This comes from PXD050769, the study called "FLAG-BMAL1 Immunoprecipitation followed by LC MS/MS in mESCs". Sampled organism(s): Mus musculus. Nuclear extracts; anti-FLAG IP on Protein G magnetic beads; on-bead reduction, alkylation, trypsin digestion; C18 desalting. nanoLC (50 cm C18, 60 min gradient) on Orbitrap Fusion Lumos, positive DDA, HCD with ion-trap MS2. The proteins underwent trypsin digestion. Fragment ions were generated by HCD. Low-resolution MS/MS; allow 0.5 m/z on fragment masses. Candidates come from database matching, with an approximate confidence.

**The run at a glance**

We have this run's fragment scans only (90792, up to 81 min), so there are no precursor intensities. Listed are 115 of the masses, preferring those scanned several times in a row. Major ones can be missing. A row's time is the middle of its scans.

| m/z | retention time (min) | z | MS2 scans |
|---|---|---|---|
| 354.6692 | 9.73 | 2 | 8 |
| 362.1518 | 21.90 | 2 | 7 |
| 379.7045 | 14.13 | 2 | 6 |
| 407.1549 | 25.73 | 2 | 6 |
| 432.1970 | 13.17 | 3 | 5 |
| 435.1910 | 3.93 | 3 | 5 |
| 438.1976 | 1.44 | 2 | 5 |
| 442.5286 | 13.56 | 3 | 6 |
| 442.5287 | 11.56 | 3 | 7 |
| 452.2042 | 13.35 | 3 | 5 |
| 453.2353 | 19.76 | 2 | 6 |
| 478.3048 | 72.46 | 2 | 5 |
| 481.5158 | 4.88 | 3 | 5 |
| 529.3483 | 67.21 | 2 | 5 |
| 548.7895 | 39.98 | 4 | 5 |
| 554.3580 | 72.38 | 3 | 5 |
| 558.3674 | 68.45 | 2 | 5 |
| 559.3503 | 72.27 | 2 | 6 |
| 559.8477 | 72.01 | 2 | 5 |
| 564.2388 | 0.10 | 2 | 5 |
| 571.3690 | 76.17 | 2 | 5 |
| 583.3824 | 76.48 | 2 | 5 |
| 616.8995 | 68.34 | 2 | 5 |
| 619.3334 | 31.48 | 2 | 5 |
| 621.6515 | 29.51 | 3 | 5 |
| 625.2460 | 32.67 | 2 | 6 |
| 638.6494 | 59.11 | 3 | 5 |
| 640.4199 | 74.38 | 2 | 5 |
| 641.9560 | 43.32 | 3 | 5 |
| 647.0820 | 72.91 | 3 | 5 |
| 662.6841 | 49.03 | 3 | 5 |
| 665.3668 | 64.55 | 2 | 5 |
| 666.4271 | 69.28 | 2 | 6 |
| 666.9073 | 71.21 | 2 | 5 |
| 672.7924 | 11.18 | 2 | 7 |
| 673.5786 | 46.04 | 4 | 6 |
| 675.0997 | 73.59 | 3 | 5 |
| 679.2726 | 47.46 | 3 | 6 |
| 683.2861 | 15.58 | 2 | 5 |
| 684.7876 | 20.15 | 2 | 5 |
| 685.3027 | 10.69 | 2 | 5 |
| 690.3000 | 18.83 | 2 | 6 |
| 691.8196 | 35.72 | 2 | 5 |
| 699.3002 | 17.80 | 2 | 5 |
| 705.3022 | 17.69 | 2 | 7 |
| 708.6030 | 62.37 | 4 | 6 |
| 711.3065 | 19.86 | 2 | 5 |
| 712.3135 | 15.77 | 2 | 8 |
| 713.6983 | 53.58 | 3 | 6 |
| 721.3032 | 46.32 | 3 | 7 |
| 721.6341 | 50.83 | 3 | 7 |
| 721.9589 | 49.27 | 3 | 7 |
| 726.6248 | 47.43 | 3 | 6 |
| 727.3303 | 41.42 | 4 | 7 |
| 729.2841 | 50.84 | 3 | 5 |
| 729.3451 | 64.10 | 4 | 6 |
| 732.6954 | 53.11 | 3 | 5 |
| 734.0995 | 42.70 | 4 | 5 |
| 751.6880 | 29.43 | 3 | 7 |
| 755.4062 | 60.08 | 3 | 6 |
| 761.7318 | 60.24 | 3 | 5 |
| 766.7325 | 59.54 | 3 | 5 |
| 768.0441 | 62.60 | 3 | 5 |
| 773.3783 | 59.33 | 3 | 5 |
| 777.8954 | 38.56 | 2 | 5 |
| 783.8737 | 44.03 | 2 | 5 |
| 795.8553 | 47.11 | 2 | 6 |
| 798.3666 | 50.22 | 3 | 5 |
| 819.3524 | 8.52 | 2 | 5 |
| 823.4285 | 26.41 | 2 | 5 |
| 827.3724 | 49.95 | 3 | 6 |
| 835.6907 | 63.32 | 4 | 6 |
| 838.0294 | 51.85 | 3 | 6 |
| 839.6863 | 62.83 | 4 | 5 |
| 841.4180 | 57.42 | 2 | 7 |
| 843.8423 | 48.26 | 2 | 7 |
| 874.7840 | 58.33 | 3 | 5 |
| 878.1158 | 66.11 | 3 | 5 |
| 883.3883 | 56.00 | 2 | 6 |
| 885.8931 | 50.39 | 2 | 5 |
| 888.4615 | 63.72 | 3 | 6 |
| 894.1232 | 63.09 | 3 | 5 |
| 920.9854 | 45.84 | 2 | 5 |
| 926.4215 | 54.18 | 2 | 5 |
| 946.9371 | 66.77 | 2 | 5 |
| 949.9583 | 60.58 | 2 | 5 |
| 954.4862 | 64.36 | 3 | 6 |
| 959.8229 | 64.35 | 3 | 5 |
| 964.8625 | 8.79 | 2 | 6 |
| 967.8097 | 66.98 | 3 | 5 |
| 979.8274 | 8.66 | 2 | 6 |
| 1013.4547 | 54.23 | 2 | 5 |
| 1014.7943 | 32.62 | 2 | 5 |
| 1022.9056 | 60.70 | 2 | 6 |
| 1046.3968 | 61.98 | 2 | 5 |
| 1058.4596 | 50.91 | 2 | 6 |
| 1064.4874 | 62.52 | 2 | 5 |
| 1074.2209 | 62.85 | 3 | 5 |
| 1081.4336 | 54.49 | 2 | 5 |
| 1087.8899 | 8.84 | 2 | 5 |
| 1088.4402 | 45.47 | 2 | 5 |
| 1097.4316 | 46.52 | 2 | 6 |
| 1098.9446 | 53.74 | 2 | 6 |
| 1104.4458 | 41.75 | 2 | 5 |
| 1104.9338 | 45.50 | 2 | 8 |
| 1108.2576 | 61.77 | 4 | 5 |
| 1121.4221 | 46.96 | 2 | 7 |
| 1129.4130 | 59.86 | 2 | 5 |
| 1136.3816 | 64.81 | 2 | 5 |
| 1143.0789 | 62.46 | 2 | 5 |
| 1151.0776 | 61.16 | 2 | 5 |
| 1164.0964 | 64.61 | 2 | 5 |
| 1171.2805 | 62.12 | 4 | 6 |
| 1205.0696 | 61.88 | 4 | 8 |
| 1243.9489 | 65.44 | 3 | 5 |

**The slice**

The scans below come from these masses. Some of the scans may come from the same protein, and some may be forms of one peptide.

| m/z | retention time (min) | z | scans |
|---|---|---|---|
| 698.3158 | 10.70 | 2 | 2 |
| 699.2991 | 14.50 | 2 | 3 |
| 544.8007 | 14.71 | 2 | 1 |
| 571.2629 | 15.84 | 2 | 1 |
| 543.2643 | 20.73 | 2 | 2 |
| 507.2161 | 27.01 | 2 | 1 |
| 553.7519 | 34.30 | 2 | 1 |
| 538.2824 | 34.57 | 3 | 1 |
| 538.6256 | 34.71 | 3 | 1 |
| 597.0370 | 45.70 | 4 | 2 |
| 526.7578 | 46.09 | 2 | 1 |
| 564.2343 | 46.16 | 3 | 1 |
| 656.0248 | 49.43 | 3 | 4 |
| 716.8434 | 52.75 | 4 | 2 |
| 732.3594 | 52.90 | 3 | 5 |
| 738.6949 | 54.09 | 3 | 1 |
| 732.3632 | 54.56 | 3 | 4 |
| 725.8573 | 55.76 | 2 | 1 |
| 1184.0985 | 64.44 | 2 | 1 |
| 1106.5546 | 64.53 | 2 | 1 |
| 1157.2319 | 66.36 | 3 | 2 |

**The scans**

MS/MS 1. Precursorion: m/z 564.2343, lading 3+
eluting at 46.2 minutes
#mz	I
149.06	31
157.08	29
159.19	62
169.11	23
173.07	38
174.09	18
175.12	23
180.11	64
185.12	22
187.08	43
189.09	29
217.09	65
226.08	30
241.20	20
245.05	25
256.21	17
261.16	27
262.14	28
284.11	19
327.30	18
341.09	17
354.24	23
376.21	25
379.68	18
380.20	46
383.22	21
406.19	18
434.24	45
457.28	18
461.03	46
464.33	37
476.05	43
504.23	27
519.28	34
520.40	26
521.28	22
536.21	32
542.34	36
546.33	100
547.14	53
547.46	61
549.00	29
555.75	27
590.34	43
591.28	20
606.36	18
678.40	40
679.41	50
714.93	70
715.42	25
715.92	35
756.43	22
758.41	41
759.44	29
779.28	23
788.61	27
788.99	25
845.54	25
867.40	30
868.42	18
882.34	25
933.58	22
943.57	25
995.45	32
Plausible peptides:
  DSGSSSVSSTTSSSSSSPG: low
Protein: Zinc finger protein 703 (Znf703, P0CL69), if the peptide is right
Assigned peaks:
mz,ion
173.07,y2
175.12,a2
185.12,b2-H2O
406.19,a5
434.24,y5 or b5
542.34,b12++

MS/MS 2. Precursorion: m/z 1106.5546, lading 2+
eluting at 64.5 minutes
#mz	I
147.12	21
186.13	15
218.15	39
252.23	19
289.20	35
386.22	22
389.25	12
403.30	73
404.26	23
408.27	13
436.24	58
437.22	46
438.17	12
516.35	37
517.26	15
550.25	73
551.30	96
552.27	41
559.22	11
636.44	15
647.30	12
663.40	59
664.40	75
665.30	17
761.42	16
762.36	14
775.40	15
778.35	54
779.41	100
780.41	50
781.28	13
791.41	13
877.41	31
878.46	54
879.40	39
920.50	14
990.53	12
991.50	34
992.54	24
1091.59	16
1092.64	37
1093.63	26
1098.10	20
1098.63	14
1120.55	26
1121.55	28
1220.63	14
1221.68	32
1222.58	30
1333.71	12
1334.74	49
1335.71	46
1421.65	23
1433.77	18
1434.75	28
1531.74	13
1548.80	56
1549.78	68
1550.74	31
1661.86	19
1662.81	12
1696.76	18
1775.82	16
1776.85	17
Plausible peptides:
  LGEHNIDVLEGNEQFINAAK at M+1: high
Protein: Trypsin (P00761, Sus scrofa), a common contaminant
Assigned peaks:
mz,ion
147.12,y1
218.15,y2
289.20,y3
386.22,y4-NH3
403.30,y4
404.26,y4 M+1
516.35,y5
517.26,y5 M+1
551.30,b5
552.27,b5 M+1
636.44,a6
647.30,b6-NH3
663.40,y6
664.40,b6
665.30,b6 M+1
761.42,b7-H2O
779.41,b7
780.41,b7 M+1
791.41,y7
878.46,b8
879.40,b8 M+1
920.50,y8
991.50,b9
992.54,b9 M+1
1091.59,y10
1120.55,b10
1220.63,y11
1333.71,y12
1531.74,b14-NH3
1548.80,b14

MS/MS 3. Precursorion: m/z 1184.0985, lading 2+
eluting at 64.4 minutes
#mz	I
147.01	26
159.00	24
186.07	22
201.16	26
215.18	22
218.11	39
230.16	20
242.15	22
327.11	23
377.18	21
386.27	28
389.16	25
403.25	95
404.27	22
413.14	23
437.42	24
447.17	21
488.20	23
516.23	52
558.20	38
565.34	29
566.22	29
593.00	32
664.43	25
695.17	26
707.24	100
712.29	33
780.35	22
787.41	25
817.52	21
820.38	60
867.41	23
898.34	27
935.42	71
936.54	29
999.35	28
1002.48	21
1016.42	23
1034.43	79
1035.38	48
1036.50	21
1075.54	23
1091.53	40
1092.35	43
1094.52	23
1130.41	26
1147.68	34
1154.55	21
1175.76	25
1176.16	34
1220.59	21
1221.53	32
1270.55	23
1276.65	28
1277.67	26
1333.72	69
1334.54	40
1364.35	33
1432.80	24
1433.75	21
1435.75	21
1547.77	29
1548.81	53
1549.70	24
Plausible peptides:
  RLGEHNIDVLEGNEQFINAAK: high
Protein: Trypsin (P00761, Sus scrofa), a common contaminant
Assigned peaks:
mz,ion
147.01,y1
201.16,y2-NH3
218.11,y2
242.15,a2
327.11,b3
386.27,y4-NH3
403.25,y4
404.27,y4 M+1
516.23,y5
565.34,a5
593.00,b5
707.24,b6
820.38,b7
935.42,b8
936.54,b8 M+1
1016.42,b9-H2O or y9-H2O
1034.43,y9 or b9
1075.54,b19++
1091.53,y10
1130.41,b10-NH3
1147.68,b10
1220.59,y11
1276.65,b11
1277.67,b11 M+1
1333.72,y12
1334.54,y12 M+1
1432.80,y13
1433.75,y13 M+1
1547.77,y14

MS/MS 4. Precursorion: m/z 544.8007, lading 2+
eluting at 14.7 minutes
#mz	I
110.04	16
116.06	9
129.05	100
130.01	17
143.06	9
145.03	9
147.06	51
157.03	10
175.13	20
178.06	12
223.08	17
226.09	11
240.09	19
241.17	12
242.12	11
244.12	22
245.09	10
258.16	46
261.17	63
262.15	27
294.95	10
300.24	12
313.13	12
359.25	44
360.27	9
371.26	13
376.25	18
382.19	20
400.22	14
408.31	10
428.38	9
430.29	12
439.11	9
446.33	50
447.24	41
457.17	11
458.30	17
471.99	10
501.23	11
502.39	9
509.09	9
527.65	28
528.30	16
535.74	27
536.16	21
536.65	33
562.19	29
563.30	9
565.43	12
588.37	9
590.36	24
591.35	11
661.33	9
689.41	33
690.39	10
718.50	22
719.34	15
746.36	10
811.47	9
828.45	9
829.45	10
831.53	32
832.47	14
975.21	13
Plausible peptides:
  EQIKTLN[Deamidated]NK: high
  EQIKTLNN[Deamidated]K: very low
Protein: Keratin, type II cytoskeletal 2 epidermal (KRT2, P35908, Homo sapiens) (or a close relative), a common contaminant
Assigned peaks, taking the likeliest candidate:
mz,ion
129.05,y1-H2O
147.06,y1
240.09,b2-H2O
244.12,y2-NH3
258.16,b2
261.17,y2
371.26,b3
376.25,y3
535.74,precursor-H2O++
536.65,precursor-NH3++
590.36,y5
591.35,y5 M+1
718.50,y6
811.47,b7-NH3
828.45,b7
831.53,y7
832.47,y7 M+1

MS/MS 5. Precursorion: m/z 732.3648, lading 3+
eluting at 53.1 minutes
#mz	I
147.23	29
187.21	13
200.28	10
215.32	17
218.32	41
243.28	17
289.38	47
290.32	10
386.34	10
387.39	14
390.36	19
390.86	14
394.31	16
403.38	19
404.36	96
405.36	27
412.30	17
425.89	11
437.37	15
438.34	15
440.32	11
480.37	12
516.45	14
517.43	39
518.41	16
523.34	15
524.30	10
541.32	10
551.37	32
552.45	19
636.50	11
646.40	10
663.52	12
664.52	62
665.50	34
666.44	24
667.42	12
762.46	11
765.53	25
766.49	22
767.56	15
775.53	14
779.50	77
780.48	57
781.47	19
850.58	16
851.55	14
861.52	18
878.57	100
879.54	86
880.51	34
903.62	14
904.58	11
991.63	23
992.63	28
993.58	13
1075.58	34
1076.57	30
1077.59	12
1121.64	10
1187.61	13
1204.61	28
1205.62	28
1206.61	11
Plausible peptides:
  LGEHNINVLEGN[Ammonia-loss]EQFVNSAK: very low
Protein: Trypsin-4 (Try4, Q9R0T7) (or a close relative), if the peptide is right
Assigned peaks:
mz,ion
147.23,y1
200.28,y2-H2O
218.32,y2
437.37,b4
518.41,y5
523.34,a5
551.37,b5
636.50,a6
646.40,b6-H2O
664.52,b6
665.50,y6
775.53,y7-H2O
1187.61,y11-H2O

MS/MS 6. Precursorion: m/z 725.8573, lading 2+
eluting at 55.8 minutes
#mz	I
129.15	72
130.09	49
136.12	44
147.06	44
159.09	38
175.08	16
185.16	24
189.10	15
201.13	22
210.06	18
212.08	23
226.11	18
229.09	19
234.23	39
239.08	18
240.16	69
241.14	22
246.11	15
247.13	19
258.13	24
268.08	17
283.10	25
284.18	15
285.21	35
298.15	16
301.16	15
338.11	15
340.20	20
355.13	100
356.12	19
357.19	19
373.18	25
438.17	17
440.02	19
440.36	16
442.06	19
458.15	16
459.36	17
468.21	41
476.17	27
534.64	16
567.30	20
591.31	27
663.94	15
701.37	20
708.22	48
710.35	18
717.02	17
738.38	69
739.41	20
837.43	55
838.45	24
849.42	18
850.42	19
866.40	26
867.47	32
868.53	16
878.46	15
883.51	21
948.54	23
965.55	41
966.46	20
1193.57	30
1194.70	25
Plausible peptides:
  EQDLQVFDLESK: very high
Protein: Zinc finger protein 655 (Znf655, Q9CZP3)
Assigned peaks:
mz,ion
129.15,y1-H2O
147.06,y1
234.23,y2
240.16,b2-H2O
258.13,b2
355.13,b3-H2O
373.18,b3
468.21,b4-H2O
476.17,y4
591.31,y5
717.02,precursor-H2O++
738.38,y6
739.41,y6 M+1
837.43,y7
838.45,y7 M+1
965.55,y8
966.46,y8 M+1
1193.57,y10
1194.70,y10 M+1

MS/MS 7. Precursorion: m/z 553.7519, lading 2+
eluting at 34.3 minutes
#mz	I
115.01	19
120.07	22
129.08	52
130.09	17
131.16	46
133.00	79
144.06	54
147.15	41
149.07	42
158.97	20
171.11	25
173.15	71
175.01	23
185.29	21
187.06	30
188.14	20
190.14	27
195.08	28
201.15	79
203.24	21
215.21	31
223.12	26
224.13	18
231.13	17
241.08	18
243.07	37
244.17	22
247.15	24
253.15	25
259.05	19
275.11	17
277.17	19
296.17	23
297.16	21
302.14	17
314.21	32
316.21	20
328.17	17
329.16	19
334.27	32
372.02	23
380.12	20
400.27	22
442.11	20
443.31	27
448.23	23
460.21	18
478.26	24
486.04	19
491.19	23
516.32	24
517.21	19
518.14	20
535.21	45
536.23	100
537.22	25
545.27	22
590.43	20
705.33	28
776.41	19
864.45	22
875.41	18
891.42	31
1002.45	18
Plausible peptides:
  SLLEGEGSSGGGG: very high
Protein: Keratin, type I cytoskeletal 10 (KRT10, P13645, Homo sapiens) (or a close relative), a common contaminant
Assigned peaks:
mz,ion
133.00,y2
173.15,a2
190.14,y3
201.15,b2
247.15,y4
296.17,b3-H2O
314.21,b3
316.21,y5-H2O
334.27,y5
443.31,b4
460.21,y7-H2O
478.26,y7

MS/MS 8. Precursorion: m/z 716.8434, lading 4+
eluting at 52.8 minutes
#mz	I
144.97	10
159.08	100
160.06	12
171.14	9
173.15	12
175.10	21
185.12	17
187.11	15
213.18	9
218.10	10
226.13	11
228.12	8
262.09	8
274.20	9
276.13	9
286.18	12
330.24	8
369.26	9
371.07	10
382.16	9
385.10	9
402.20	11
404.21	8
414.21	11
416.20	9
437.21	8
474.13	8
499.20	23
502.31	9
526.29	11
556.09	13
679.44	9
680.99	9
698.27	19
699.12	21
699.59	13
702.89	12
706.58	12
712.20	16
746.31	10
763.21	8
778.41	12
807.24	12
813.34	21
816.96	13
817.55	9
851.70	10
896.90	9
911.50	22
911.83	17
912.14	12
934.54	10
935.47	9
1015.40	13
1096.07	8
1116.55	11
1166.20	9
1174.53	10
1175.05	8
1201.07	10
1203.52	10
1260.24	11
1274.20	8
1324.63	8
Plausible peptides: none found

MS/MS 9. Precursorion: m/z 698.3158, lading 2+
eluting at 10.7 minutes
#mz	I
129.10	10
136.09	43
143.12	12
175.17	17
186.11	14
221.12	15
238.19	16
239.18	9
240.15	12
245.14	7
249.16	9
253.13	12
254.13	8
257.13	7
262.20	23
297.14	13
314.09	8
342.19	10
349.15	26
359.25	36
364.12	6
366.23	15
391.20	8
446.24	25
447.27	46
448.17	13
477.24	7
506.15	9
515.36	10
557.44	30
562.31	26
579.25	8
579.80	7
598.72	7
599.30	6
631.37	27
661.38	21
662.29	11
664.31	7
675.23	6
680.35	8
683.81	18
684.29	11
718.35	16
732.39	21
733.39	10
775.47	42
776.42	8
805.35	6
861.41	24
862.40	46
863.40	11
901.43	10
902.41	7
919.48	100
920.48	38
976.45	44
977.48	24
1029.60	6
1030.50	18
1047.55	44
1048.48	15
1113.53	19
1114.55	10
Plausible peptides:
  YGQQGSGSGQSPSR: very high
Protein: Hornerin (HRNR, Q86YZ3, Homo sapiens), a common contaminant
Assigned peaks:
mz,ion
175.17,y1
221.12,b2
245.14,y2-NH3
262.20,y2
342.19,y3-NH3
349.15,b3
359.25,y3
446.24,y4
477.24,b4
631.37,y6
661.38,b7-NH3
662.29,b7-NH3 M+1
718.35,y7
775.47,y8
776.42,y8 M+1
805.35,b9-NH3
862.40,y9
863.40,y9 M+1
901.43,y10-H2O
919.48,y10
920.48,y10 M+1
1029.60,y11-H2O
1030.50,y11-NH3
1047.55,y11
1048.48,y11 M+1

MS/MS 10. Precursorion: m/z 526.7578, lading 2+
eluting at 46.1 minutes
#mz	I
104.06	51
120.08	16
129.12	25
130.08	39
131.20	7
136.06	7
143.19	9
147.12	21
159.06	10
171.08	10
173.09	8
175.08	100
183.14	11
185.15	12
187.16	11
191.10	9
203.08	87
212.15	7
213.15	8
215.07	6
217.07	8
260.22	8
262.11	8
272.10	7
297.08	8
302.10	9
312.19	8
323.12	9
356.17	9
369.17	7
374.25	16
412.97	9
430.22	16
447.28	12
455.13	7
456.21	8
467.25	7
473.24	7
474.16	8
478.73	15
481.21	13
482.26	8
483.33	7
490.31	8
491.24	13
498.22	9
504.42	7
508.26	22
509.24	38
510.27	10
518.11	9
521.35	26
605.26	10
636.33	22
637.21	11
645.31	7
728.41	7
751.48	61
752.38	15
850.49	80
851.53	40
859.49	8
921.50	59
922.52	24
Plausible peptides:
  MAVDDFNLK: very high
Protein: Keratin, type I cytoskeletal 23 (Krt23, Q99PS0) (or a close relative), a common contaminant
Assigned peaks:
mz,ion
120.08,Imm-F
129.12,y1-H2O
130.08,y1-NH3
147.12,y1
175.08,a2
185.15,b2-H2O
203.08,b2
260.22,y2
302.10,b3
356.17,y3-H2O
374.25,y3
521.35,y4
636.33,y5
637.21,y5 M+1
751.48,y6
752.38,y6 M+1
850.49,y7
851.53,y7 M+1
921.50,y8
922.52,y8 M+1

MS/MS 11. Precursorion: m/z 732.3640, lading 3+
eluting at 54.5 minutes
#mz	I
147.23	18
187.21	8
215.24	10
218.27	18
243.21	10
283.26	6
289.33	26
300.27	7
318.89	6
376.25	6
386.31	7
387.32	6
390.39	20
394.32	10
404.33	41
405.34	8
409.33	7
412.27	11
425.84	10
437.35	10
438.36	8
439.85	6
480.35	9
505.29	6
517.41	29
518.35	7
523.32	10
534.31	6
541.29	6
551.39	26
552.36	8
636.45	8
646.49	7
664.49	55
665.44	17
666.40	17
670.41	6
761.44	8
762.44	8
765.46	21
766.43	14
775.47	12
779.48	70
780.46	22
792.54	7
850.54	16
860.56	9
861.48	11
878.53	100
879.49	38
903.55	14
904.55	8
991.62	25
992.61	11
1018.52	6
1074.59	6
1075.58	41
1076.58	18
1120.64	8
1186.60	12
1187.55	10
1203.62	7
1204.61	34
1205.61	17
Plausible peptides:
  LGEHNINVLEGN[Ammonia-loss]EQFVNSAK: low
  LGEHNIN[Ammonia-loss]VLEGNEQFVNSAK: very low
Protein: Trypsin-4 (Try4, Q9R0T7) (or a close relative), if the peptide is right
Assigned peaks, taking the likeliest candidate:
mz,ion
147.23,y1
218.27,y2
300.27,b3
409.33,a4
437.35,b4
523.32,a5
534.31,b5-NH3
551.39,b5
552.36,b5 M+1
636.45,a6
646.49,b6-H2O
664.49,b6
665.44,y6
761.44,b7-NH3
775.47,y7-H2O
860.56,b8-NH3

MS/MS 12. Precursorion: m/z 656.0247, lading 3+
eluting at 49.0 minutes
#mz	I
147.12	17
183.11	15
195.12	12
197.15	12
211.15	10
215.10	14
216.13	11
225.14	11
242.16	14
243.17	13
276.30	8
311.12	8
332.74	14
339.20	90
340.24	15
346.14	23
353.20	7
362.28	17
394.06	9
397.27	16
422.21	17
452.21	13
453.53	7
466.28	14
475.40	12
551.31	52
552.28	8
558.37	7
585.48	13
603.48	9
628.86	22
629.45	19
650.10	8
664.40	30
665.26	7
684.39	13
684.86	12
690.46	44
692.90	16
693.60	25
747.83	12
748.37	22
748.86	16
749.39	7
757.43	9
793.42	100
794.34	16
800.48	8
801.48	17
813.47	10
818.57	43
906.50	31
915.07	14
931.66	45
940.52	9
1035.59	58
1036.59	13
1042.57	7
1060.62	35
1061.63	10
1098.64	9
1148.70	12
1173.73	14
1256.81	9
Plausible peptides:
  HGVQELEIELQSQLSKK: very high
Protein: Keratin, type I cytoskeletal 9 (KRT9, P35527, Homo sapiens) (or a close relative), a common contaminant
Assigned peaks:
mz,ion
147.12,y1
195.12,b2
276.30,b5++
332.74,b6++
362.28,y3
397.27,b7++
422.21,b4
466.28,y8++
475.40,y4
551.31,b5
552.28,b5 M+1
558.37,y14+++
585.48,y5-H2O or y15-H2O+++
603.48,y5
650.10,precursor-H2O+++
664.40,b6
665.26,b6 M+1
690.46,y6
793.42,b7
794.34,b7 M+1
800.48,y7-H2O
801.48,y7-NH3
818.57,y7
906.50,b8
915.07,y16++
931.66,y8
1035.59,b9
1036.59,b9 M+1
1042.57,y9-H2O
1060.62,y9
1061.63,y9 M+1
1148.70,b10
1173.73,y10

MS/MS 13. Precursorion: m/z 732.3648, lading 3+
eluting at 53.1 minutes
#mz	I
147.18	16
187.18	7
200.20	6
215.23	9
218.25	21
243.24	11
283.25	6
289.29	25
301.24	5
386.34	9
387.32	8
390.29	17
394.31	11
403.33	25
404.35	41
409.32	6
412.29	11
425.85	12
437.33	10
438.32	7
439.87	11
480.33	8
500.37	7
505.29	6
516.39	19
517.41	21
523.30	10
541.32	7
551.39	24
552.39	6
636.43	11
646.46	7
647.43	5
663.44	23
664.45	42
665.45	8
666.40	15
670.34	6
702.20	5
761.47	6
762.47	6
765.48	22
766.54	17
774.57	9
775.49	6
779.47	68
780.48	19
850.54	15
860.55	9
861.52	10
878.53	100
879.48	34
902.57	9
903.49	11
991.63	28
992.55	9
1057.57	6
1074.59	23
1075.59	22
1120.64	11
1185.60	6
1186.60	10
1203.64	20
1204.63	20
Plausible peptides:
  LGEHNIN[Ammonia-loss]VLEGNEQFVNSAK: very low
Protein: Trypsin-4 (Try4, Q9R0T7) (or a close relative), if the peptide is right
Assigned peaks:
mz,ion
147.18,y1
200.20,y2-H2O
218.25,y2
409.32,a4
437.33,b4
500.37,y5-H2O
523.30,a5
551.39,b5
552.39,b5 M+1
636.43,a6
646.46,b6-H2O
664.45,b6
702.20,b13++
761.47,b7
860.55,b8

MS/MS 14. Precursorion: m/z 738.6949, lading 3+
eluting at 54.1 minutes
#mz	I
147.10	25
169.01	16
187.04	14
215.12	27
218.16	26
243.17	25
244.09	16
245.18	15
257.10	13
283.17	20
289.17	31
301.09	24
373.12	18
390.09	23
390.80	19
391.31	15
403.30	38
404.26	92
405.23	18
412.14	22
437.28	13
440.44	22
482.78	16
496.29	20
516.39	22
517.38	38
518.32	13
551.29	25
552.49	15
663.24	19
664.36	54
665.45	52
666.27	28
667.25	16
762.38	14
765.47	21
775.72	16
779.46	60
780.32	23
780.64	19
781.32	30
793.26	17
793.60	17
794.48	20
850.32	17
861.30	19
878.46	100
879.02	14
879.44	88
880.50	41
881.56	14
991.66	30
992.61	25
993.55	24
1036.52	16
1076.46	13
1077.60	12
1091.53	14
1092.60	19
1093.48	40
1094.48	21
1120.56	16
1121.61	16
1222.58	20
Plausible peptides:
  LGEHNIN[Deamidated]VLEGNEQ[Deamidated]FVNSAK: very low
  LGEHNIN[Deamidated]VLEGN[Deamidated]EQFVNSAK: very low
  LGEHNIN[Deamidated]VLEGNEQFVNSAK at M+1: very low
  LGEHN[Deamidated]IN[Deamidated]VLEGNEQFVNSAK: very low
Protein: Trypsin-4 (Try4, Q9R0T7) (or a close relative), if the peptide is right
Assigned peaks, taking the likeliest candidate:
mz,ion
147.10,y1
218.16,y2
437.28,b4
496.29,b9++
518.32,y5
551.29,b5
664.36,b6
762.38,b7-NH3
775.72,b14++ or y14++
779.46,b7
780.32,b7 M+1
794.48,y7
878.46,b8
991.66,b9
1120.56,b10

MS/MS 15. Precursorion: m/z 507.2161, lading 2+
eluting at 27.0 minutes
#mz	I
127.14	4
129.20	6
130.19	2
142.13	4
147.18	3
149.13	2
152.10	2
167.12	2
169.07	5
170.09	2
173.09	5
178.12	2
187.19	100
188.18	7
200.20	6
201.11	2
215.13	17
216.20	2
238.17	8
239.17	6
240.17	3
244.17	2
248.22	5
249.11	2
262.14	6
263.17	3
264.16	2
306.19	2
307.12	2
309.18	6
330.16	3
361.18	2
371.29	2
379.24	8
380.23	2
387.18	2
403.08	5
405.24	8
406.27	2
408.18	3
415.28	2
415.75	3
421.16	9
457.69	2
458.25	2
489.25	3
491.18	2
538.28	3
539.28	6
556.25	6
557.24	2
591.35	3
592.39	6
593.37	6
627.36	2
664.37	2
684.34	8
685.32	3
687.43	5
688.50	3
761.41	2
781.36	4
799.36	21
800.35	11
Plausible peptides:
  DVDGAFM[Oxidation]N[Deamidated]K: very high
Protein: Keratin, type II cytoskeletal 2 oral (Krt76, Q3UV17) (or a close relative), a common contaminant
Assigned peaks:
mz,ion
129.20,y1-H2O
147.18,y1
187.19,a2
215.13,b2
244.17,y2-H2O
262.14,y2
330.16,b3
387.18,b4
458.25,b5
538.28,y4-H2O
539.28,y4-NH3
556.25,y4
557.24,y4 M+1
684.34,y6
685.32,y6 M+1
781.36,y7-H2O
799.36,y7
800.35,y7 M+1

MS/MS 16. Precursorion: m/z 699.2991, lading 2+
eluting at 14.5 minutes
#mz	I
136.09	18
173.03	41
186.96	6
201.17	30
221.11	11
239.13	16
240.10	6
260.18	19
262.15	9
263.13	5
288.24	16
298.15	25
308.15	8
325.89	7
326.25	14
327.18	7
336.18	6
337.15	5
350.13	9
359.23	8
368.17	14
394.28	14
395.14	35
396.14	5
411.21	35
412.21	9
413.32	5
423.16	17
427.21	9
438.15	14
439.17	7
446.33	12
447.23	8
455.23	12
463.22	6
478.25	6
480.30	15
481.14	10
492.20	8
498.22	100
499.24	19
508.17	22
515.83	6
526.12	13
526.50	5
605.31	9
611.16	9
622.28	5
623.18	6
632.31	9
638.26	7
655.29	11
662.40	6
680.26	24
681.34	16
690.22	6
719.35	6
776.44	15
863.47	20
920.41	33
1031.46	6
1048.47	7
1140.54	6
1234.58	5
Relative to scan 9, this peptide measures about 1.97 Da heavier. The peaks in common include scan 9's b2, y2, y3 and y4.
Plausible peptides:
  YGQ[Deamidated]QGSGSGQ[Deamidated]SPSR: very high
Protein: Hornerin (HRNR, Q86YZ3, Homo sapiens), a common contaminant
Assigned peaks:
mz,ion
221.11,b2
262.15,y2
350.13,b3
359.23,y3
446.33,y4
478.25,b4
515.83,y11-H2O++
605.31,b6-NH3
622.28,b6
632.31,y6
662.40,b7-NH3
719.35,y7
776.44,y8
863.47,y9
920.41,y10
1031.46,y11-NH3
1048.47,y11
1234.58,y13

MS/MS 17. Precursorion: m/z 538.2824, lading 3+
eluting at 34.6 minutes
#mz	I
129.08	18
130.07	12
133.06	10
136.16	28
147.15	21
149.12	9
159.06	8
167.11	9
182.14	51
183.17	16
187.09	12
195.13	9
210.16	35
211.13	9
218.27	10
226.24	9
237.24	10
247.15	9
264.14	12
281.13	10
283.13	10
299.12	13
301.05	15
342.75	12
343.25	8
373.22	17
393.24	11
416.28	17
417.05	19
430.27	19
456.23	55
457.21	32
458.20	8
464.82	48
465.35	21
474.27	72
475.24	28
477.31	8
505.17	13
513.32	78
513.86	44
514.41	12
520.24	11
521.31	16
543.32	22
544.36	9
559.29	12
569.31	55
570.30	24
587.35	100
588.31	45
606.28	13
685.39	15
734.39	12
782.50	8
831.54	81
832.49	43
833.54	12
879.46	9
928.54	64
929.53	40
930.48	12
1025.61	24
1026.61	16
Plausible peptides:
  SLDSANDPKDPLVNK: moderate
Protein: DIS3-like exonuclease 1 (Dis3l, Q8C0S1), if the peptide is right
Assigned peaks:
mz,ion
147.15,y1
159.06,b3++
237.24,y4++
464.82,b9++
474.27,b5
475.24,b5 M+1
513.32,y9++
685.39,y6
928.54,b9
929.53,b9 M+1
1025.61,y9
1026.61,y9 M+1

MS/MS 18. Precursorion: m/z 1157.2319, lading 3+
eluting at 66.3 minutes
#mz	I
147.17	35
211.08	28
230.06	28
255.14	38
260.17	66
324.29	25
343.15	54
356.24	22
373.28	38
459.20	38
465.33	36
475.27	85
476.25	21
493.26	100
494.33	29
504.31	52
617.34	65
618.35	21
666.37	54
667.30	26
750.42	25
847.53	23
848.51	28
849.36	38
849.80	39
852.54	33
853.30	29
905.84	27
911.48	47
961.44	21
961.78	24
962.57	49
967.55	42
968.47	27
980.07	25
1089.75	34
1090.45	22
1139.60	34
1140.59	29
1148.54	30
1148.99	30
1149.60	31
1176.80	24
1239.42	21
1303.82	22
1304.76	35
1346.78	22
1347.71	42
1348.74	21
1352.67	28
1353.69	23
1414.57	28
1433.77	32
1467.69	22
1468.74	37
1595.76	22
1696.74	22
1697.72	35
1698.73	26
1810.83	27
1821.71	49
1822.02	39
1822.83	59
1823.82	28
Plausible peptides:
  QVLDN[Ammonia-loss]LTM[Oxidation]EKSDLEMQYETLQEELMALKK: very low
  Q[Ammonia-loss]VLDNLTM[Oxidation]EKSDLEMQYETLQEELMALKK: very low
Protein: Keratin, type I cytoskeletal 9 (KRT9, P35527, Homo sapiens) (or a close relative), a common contaminant, if the peptide is right
Assigned peaks, taking the likeliest candidate:
mz,ion
147.17,y1
211.08,b2-NH3
230.06,y4++
324.29,b3-NH3
459.20,y4
666.37,b6
667.30,b6 M+1
750.42,b7-NH3
961.78,y8
1089.75,y9
1303.82,y11
1468.74,b13-H2O
1595.76,y13

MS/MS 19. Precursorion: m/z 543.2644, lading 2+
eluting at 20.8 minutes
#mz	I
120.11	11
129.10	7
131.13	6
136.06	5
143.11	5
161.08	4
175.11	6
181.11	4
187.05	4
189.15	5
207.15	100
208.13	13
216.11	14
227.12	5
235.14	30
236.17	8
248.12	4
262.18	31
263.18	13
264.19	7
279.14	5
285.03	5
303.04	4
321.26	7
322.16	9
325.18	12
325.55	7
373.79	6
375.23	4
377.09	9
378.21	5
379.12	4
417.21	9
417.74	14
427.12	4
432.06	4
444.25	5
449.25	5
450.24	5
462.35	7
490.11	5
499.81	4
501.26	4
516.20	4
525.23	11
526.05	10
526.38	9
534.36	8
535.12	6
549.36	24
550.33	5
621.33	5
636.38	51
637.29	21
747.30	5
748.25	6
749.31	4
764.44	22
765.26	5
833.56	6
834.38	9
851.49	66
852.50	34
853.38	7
Plausible peptides:
  SFSQSSSLSR: very high
Protein: Zinc finger protein 655 (Znf655, Q9CZP3)
Assigned peaks:
mz,ion
120.11,Imm-F
175.11,y1
207.15,a2
235.14,b2
262.18,y2
322.16,b3
375.23,y3
417.21,y8-H2O++
444.25,y4-H2O
462.35,y4
499.81,y9++
534.36,precursor-H2O++
549.36,y5
550.33,y5 M+1
636.38,y6
637.29,y6 M+1
764.44,y7
765.26,y7 M+1
834.38,y8-NH3
851.49,y8
852.50,y8 M+1

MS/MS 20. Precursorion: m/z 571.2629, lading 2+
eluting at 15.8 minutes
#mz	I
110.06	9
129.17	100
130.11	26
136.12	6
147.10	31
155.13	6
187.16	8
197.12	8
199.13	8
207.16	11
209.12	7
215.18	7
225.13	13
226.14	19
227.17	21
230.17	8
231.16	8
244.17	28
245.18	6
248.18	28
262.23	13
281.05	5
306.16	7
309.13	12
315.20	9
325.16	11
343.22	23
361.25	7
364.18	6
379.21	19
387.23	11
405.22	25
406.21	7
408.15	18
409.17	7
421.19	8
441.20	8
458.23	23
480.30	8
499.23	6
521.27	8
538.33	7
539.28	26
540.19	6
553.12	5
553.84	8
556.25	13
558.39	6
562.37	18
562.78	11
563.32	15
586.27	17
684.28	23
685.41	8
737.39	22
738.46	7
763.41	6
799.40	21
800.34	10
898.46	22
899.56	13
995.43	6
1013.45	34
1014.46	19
Against scan 15, the neutral mass is about 128.09 Da heavier. The peaks in common include that scan's y1, y2, y4, y6 and y7. Moved by the same mass: scan 15's b2 to 343.22 (b3 here), b3 to 458.23 (b4 here), b5 to 586.27 (b6 here).
Plausible peptides:
  KDVDGAFM[Oxidation]N[Deamidated]K: very high
Protein: Keratin, type II cytoskeletal 2 oral (Krt76, Q3UV17) (or a close relative), a common contaminant
Assigned peaks:
mz,ion
129.17,y1-H2O
147.10,y1
226.14,b2-H2O
227.17,b2-NH3
244.17,b2
262.23,y2
315.20,a3
325.16,b3-H2O
343.22,b3
409.17,y3
441.20,b4-NH3
458.23,b4
538.33,y4-H2O
539.28,y4-NH3
540.19,y4-NH3 M+1
556.25,y4
558.39,a6
562.37,precursor-H2O++
586.27,b6
684.28,y6
685.41,y6 M+1
799.40,y7
800.34,y7 M+1
898.46,y8
899.56,y8 M+1
1013.45,y9
1014.46,y9 M+1

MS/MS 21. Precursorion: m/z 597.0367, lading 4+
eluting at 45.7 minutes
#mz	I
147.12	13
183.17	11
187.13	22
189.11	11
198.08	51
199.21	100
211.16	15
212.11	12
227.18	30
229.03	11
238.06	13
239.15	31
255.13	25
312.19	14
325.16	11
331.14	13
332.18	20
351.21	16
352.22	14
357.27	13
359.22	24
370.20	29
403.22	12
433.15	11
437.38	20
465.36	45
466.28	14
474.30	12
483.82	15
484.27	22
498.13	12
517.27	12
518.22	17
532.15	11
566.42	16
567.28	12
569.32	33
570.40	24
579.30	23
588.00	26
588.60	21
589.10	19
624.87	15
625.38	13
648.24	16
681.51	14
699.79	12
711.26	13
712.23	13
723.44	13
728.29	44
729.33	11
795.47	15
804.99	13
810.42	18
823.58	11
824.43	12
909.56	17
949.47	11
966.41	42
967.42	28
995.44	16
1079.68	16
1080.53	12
Plausible peptides:
  TSQN[Deamidated]SELNNMQDLVEDYKKK: very low
  TSQNSELNNMQ[Deamidated]DLVEDYKKK: very low
  TSQNSELN[Deamidated]NMQDLVEDYKKK: very low
  TSQNSELNN[Deamidated]MQDLVEDYKKK: very low
Protein: Keratin, type II cytoskeletal 2 epidermal (KRT2, P35908, Homo sapiens) (or a close relative), a common contaminant, if the peptide is right
Assigned peaks, taking the likeliest candidate:
mz,ion
147.12,y1
189.11,b2
403.22,y3
566.42,y4
569.32,y9++
648.24,b6
681.51,y5
810.42,y6
909.56,y7

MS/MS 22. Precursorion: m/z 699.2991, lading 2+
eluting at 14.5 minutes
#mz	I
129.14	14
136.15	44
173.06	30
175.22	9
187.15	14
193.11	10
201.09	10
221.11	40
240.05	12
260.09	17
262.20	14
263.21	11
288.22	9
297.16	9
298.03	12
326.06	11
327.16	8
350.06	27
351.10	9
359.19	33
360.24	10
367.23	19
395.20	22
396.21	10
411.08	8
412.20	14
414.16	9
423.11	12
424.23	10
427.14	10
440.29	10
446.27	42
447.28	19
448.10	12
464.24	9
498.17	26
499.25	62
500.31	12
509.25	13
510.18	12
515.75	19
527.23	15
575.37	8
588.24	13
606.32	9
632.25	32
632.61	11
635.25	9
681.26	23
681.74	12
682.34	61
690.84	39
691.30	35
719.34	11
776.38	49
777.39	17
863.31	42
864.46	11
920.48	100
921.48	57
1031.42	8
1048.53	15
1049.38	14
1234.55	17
The same precursor as scan 16 and at about the same time. Shared peaks include that scan's y4, y6, y7, y8, y9, y10, y11 and y13.
Plausible peptides:
  YGQ[Deamidated]QGSGSGQ[Deamidated]SPSR: high
Protein: Hornerin (HRNR, Q86YZ3, Homo sapiens), a common contaminant
Assigned peaks:
mz,ion
175.22,y1
193.11,a2
221.11,b2
262.20,y2
350.06,b3
351.10,b3 M+1
359.19,y3
360.24,y3 M+1
446.27,y4
575.37,y5
632.25,y6
719.34,y7
776.38,y8
777.39,y8 M+1
863.31,y9
864.46,y9 M+1
920.48,y10
921.48,y10 M+1
1031.42,y11-NH3
1048.53,y11
1234.55,y13

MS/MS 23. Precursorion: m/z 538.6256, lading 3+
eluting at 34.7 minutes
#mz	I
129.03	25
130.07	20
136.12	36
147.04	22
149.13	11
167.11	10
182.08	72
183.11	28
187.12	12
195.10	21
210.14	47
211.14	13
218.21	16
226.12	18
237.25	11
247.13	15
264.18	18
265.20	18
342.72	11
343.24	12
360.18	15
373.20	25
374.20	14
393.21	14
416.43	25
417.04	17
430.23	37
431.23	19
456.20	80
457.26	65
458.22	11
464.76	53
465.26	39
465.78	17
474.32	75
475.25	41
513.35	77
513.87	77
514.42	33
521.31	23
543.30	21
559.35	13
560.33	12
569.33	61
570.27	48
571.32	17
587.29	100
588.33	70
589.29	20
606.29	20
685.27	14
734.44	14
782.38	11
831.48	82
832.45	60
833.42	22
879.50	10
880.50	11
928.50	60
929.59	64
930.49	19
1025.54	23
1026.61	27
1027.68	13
Plausible peptides:
  IDNSRVVLEIDNAR: very high
Protein: Keratin, type I cytoskeletal 15 (Krt15, Q61414) (or a close relative), a common contaminant
Assigned peaks:
mz,ion
360.18,y3
393.21,b7++
430.23,b4
465.26,y8++
475.25,y4
513.87,b9++
569.33,b5-NH3
588.33,y5
589.29,y5 M+1
879.50,b8-H2O
929.59,y8
930.49,y8 M+1
1026.61,b9
1027.68,b9 M+1

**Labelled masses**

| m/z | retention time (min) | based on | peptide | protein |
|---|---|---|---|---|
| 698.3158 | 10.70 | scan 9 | YGQQGSGSGQSPSR | HRNR of Homo sapiens, a contaminant |
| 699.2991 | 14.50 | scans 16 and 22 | YGQ[Deamidated]QGSGSGQ[Deamidated]SPSR | HRNR of Homo sapiens, a contaminant |
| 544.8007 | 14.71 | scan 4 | EQIKTLN[Deamidated]NK (site uncertain) | KRT2 of Homo sapiens (or a close relative), a contaminant |
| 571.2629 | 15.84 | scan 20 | KDVDGAFM[Oxidation]N[Deamidated]K | Krt76 (or a close relative), a contaminant |
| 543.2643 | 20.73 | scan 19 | SFSQSSSLSR | Znf655 |
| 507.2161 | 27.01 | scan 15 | DVDGAFM[Oxidation]N[Deamidated]K | Krt76 (or a close relative), a contaminant |
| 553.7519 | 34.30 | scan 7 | SLLEGEGSSGGGG | KRT10 of Homo sapiens (or a close relative), a contaminant |
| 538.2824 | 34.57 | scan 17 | SLDSANDPKDPLVNK (uncertain) | Dis3l, if the peptide is right |
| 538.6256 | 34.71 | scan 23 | IDNSRVVLEIDNAR | Krt15 (or a close relative), a contaminant |
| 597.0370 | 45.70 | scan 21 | TSQN[Deamidated]SELNNMQDLVEDYKKK (only a guess) | KRT2 of Homo sapiens (or a close relative), a contaminant, if the peptide is right |
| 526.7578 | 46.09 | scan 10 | MAVDDFNLK | Krt23 (or a close relative), a contaminant |
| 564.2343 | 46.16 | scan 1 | DSGSSSVSSTTSSSSSSPG (uncertain) | Znf703, if the peptide is right |
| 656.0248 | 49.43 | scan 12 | HGVQELEIELQSQLSKK | KRT9 of Homo sapiens (or a close relative), a contaminant |
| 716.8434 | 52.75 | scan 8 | no label | - |
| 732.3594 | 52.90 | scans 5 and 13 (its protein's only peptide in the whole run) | LGEHNIN[Ammonia-loss]VLEGNEQFVNSAK (only a guess) | Try4 (or a close relative), if the peptide is right (rests on one peptide) |
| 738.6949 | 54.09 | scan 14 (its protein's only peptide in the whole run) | LGEHNIN[Deamidated]VLEGNEQ[Deamidated]FVNSAK (only a guess) | Try4 (or a close relative), if the peptide is right (rests on one peptide) |
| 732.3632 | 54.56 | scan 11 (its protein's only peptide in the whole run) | LGEHNINVLEGN[Ammonia-loss]EQFVNSAK (only a guess) | Try4 (or a close relative), if the peptide is right (rests on one peptide) |
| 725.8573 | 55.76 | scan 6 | EQDLQVFDLESK | Znf655 |
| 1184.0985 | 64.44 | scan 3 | RLGEHNIDVLEGNEQFINAAK | Trypsin (P00761) of Sus scrofa, a contaminant |
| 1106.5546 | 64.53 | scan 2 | LGEHNIDVLEGNEQFINAAK at M+1 | Trypsin (P00761) of Sus scrofa, a contaminant |
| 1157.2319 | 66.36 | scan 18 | QVLDN[Ammonia-loss]LTM[Oxidation]EKSDLEMQYETLQEELMALKK (only a guess) | KRT9 of Homo sapiens (or a close relative), a contaminant, if the peptide is right |

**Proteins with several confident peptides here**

- Scans 2 and 3: 2 peptides of Trypsin (P00761, Sus scrofa), a common contaminant. These scans cover residues 57-77 of its 231 residues.
- Scans 6 and 19: 2 peptides of Zinc finger protein 655 (Znf655, Q9CZP3). These scans cover residues 59-70 and 279-288 of its 541 residues.
- Scans 15 and 20: 2 peptides of Keratin, type II cytoskeletal 2 oral (Krt76, Q3UV17), a common contaminant. These scans cover residues 276-285 of its 594 residues.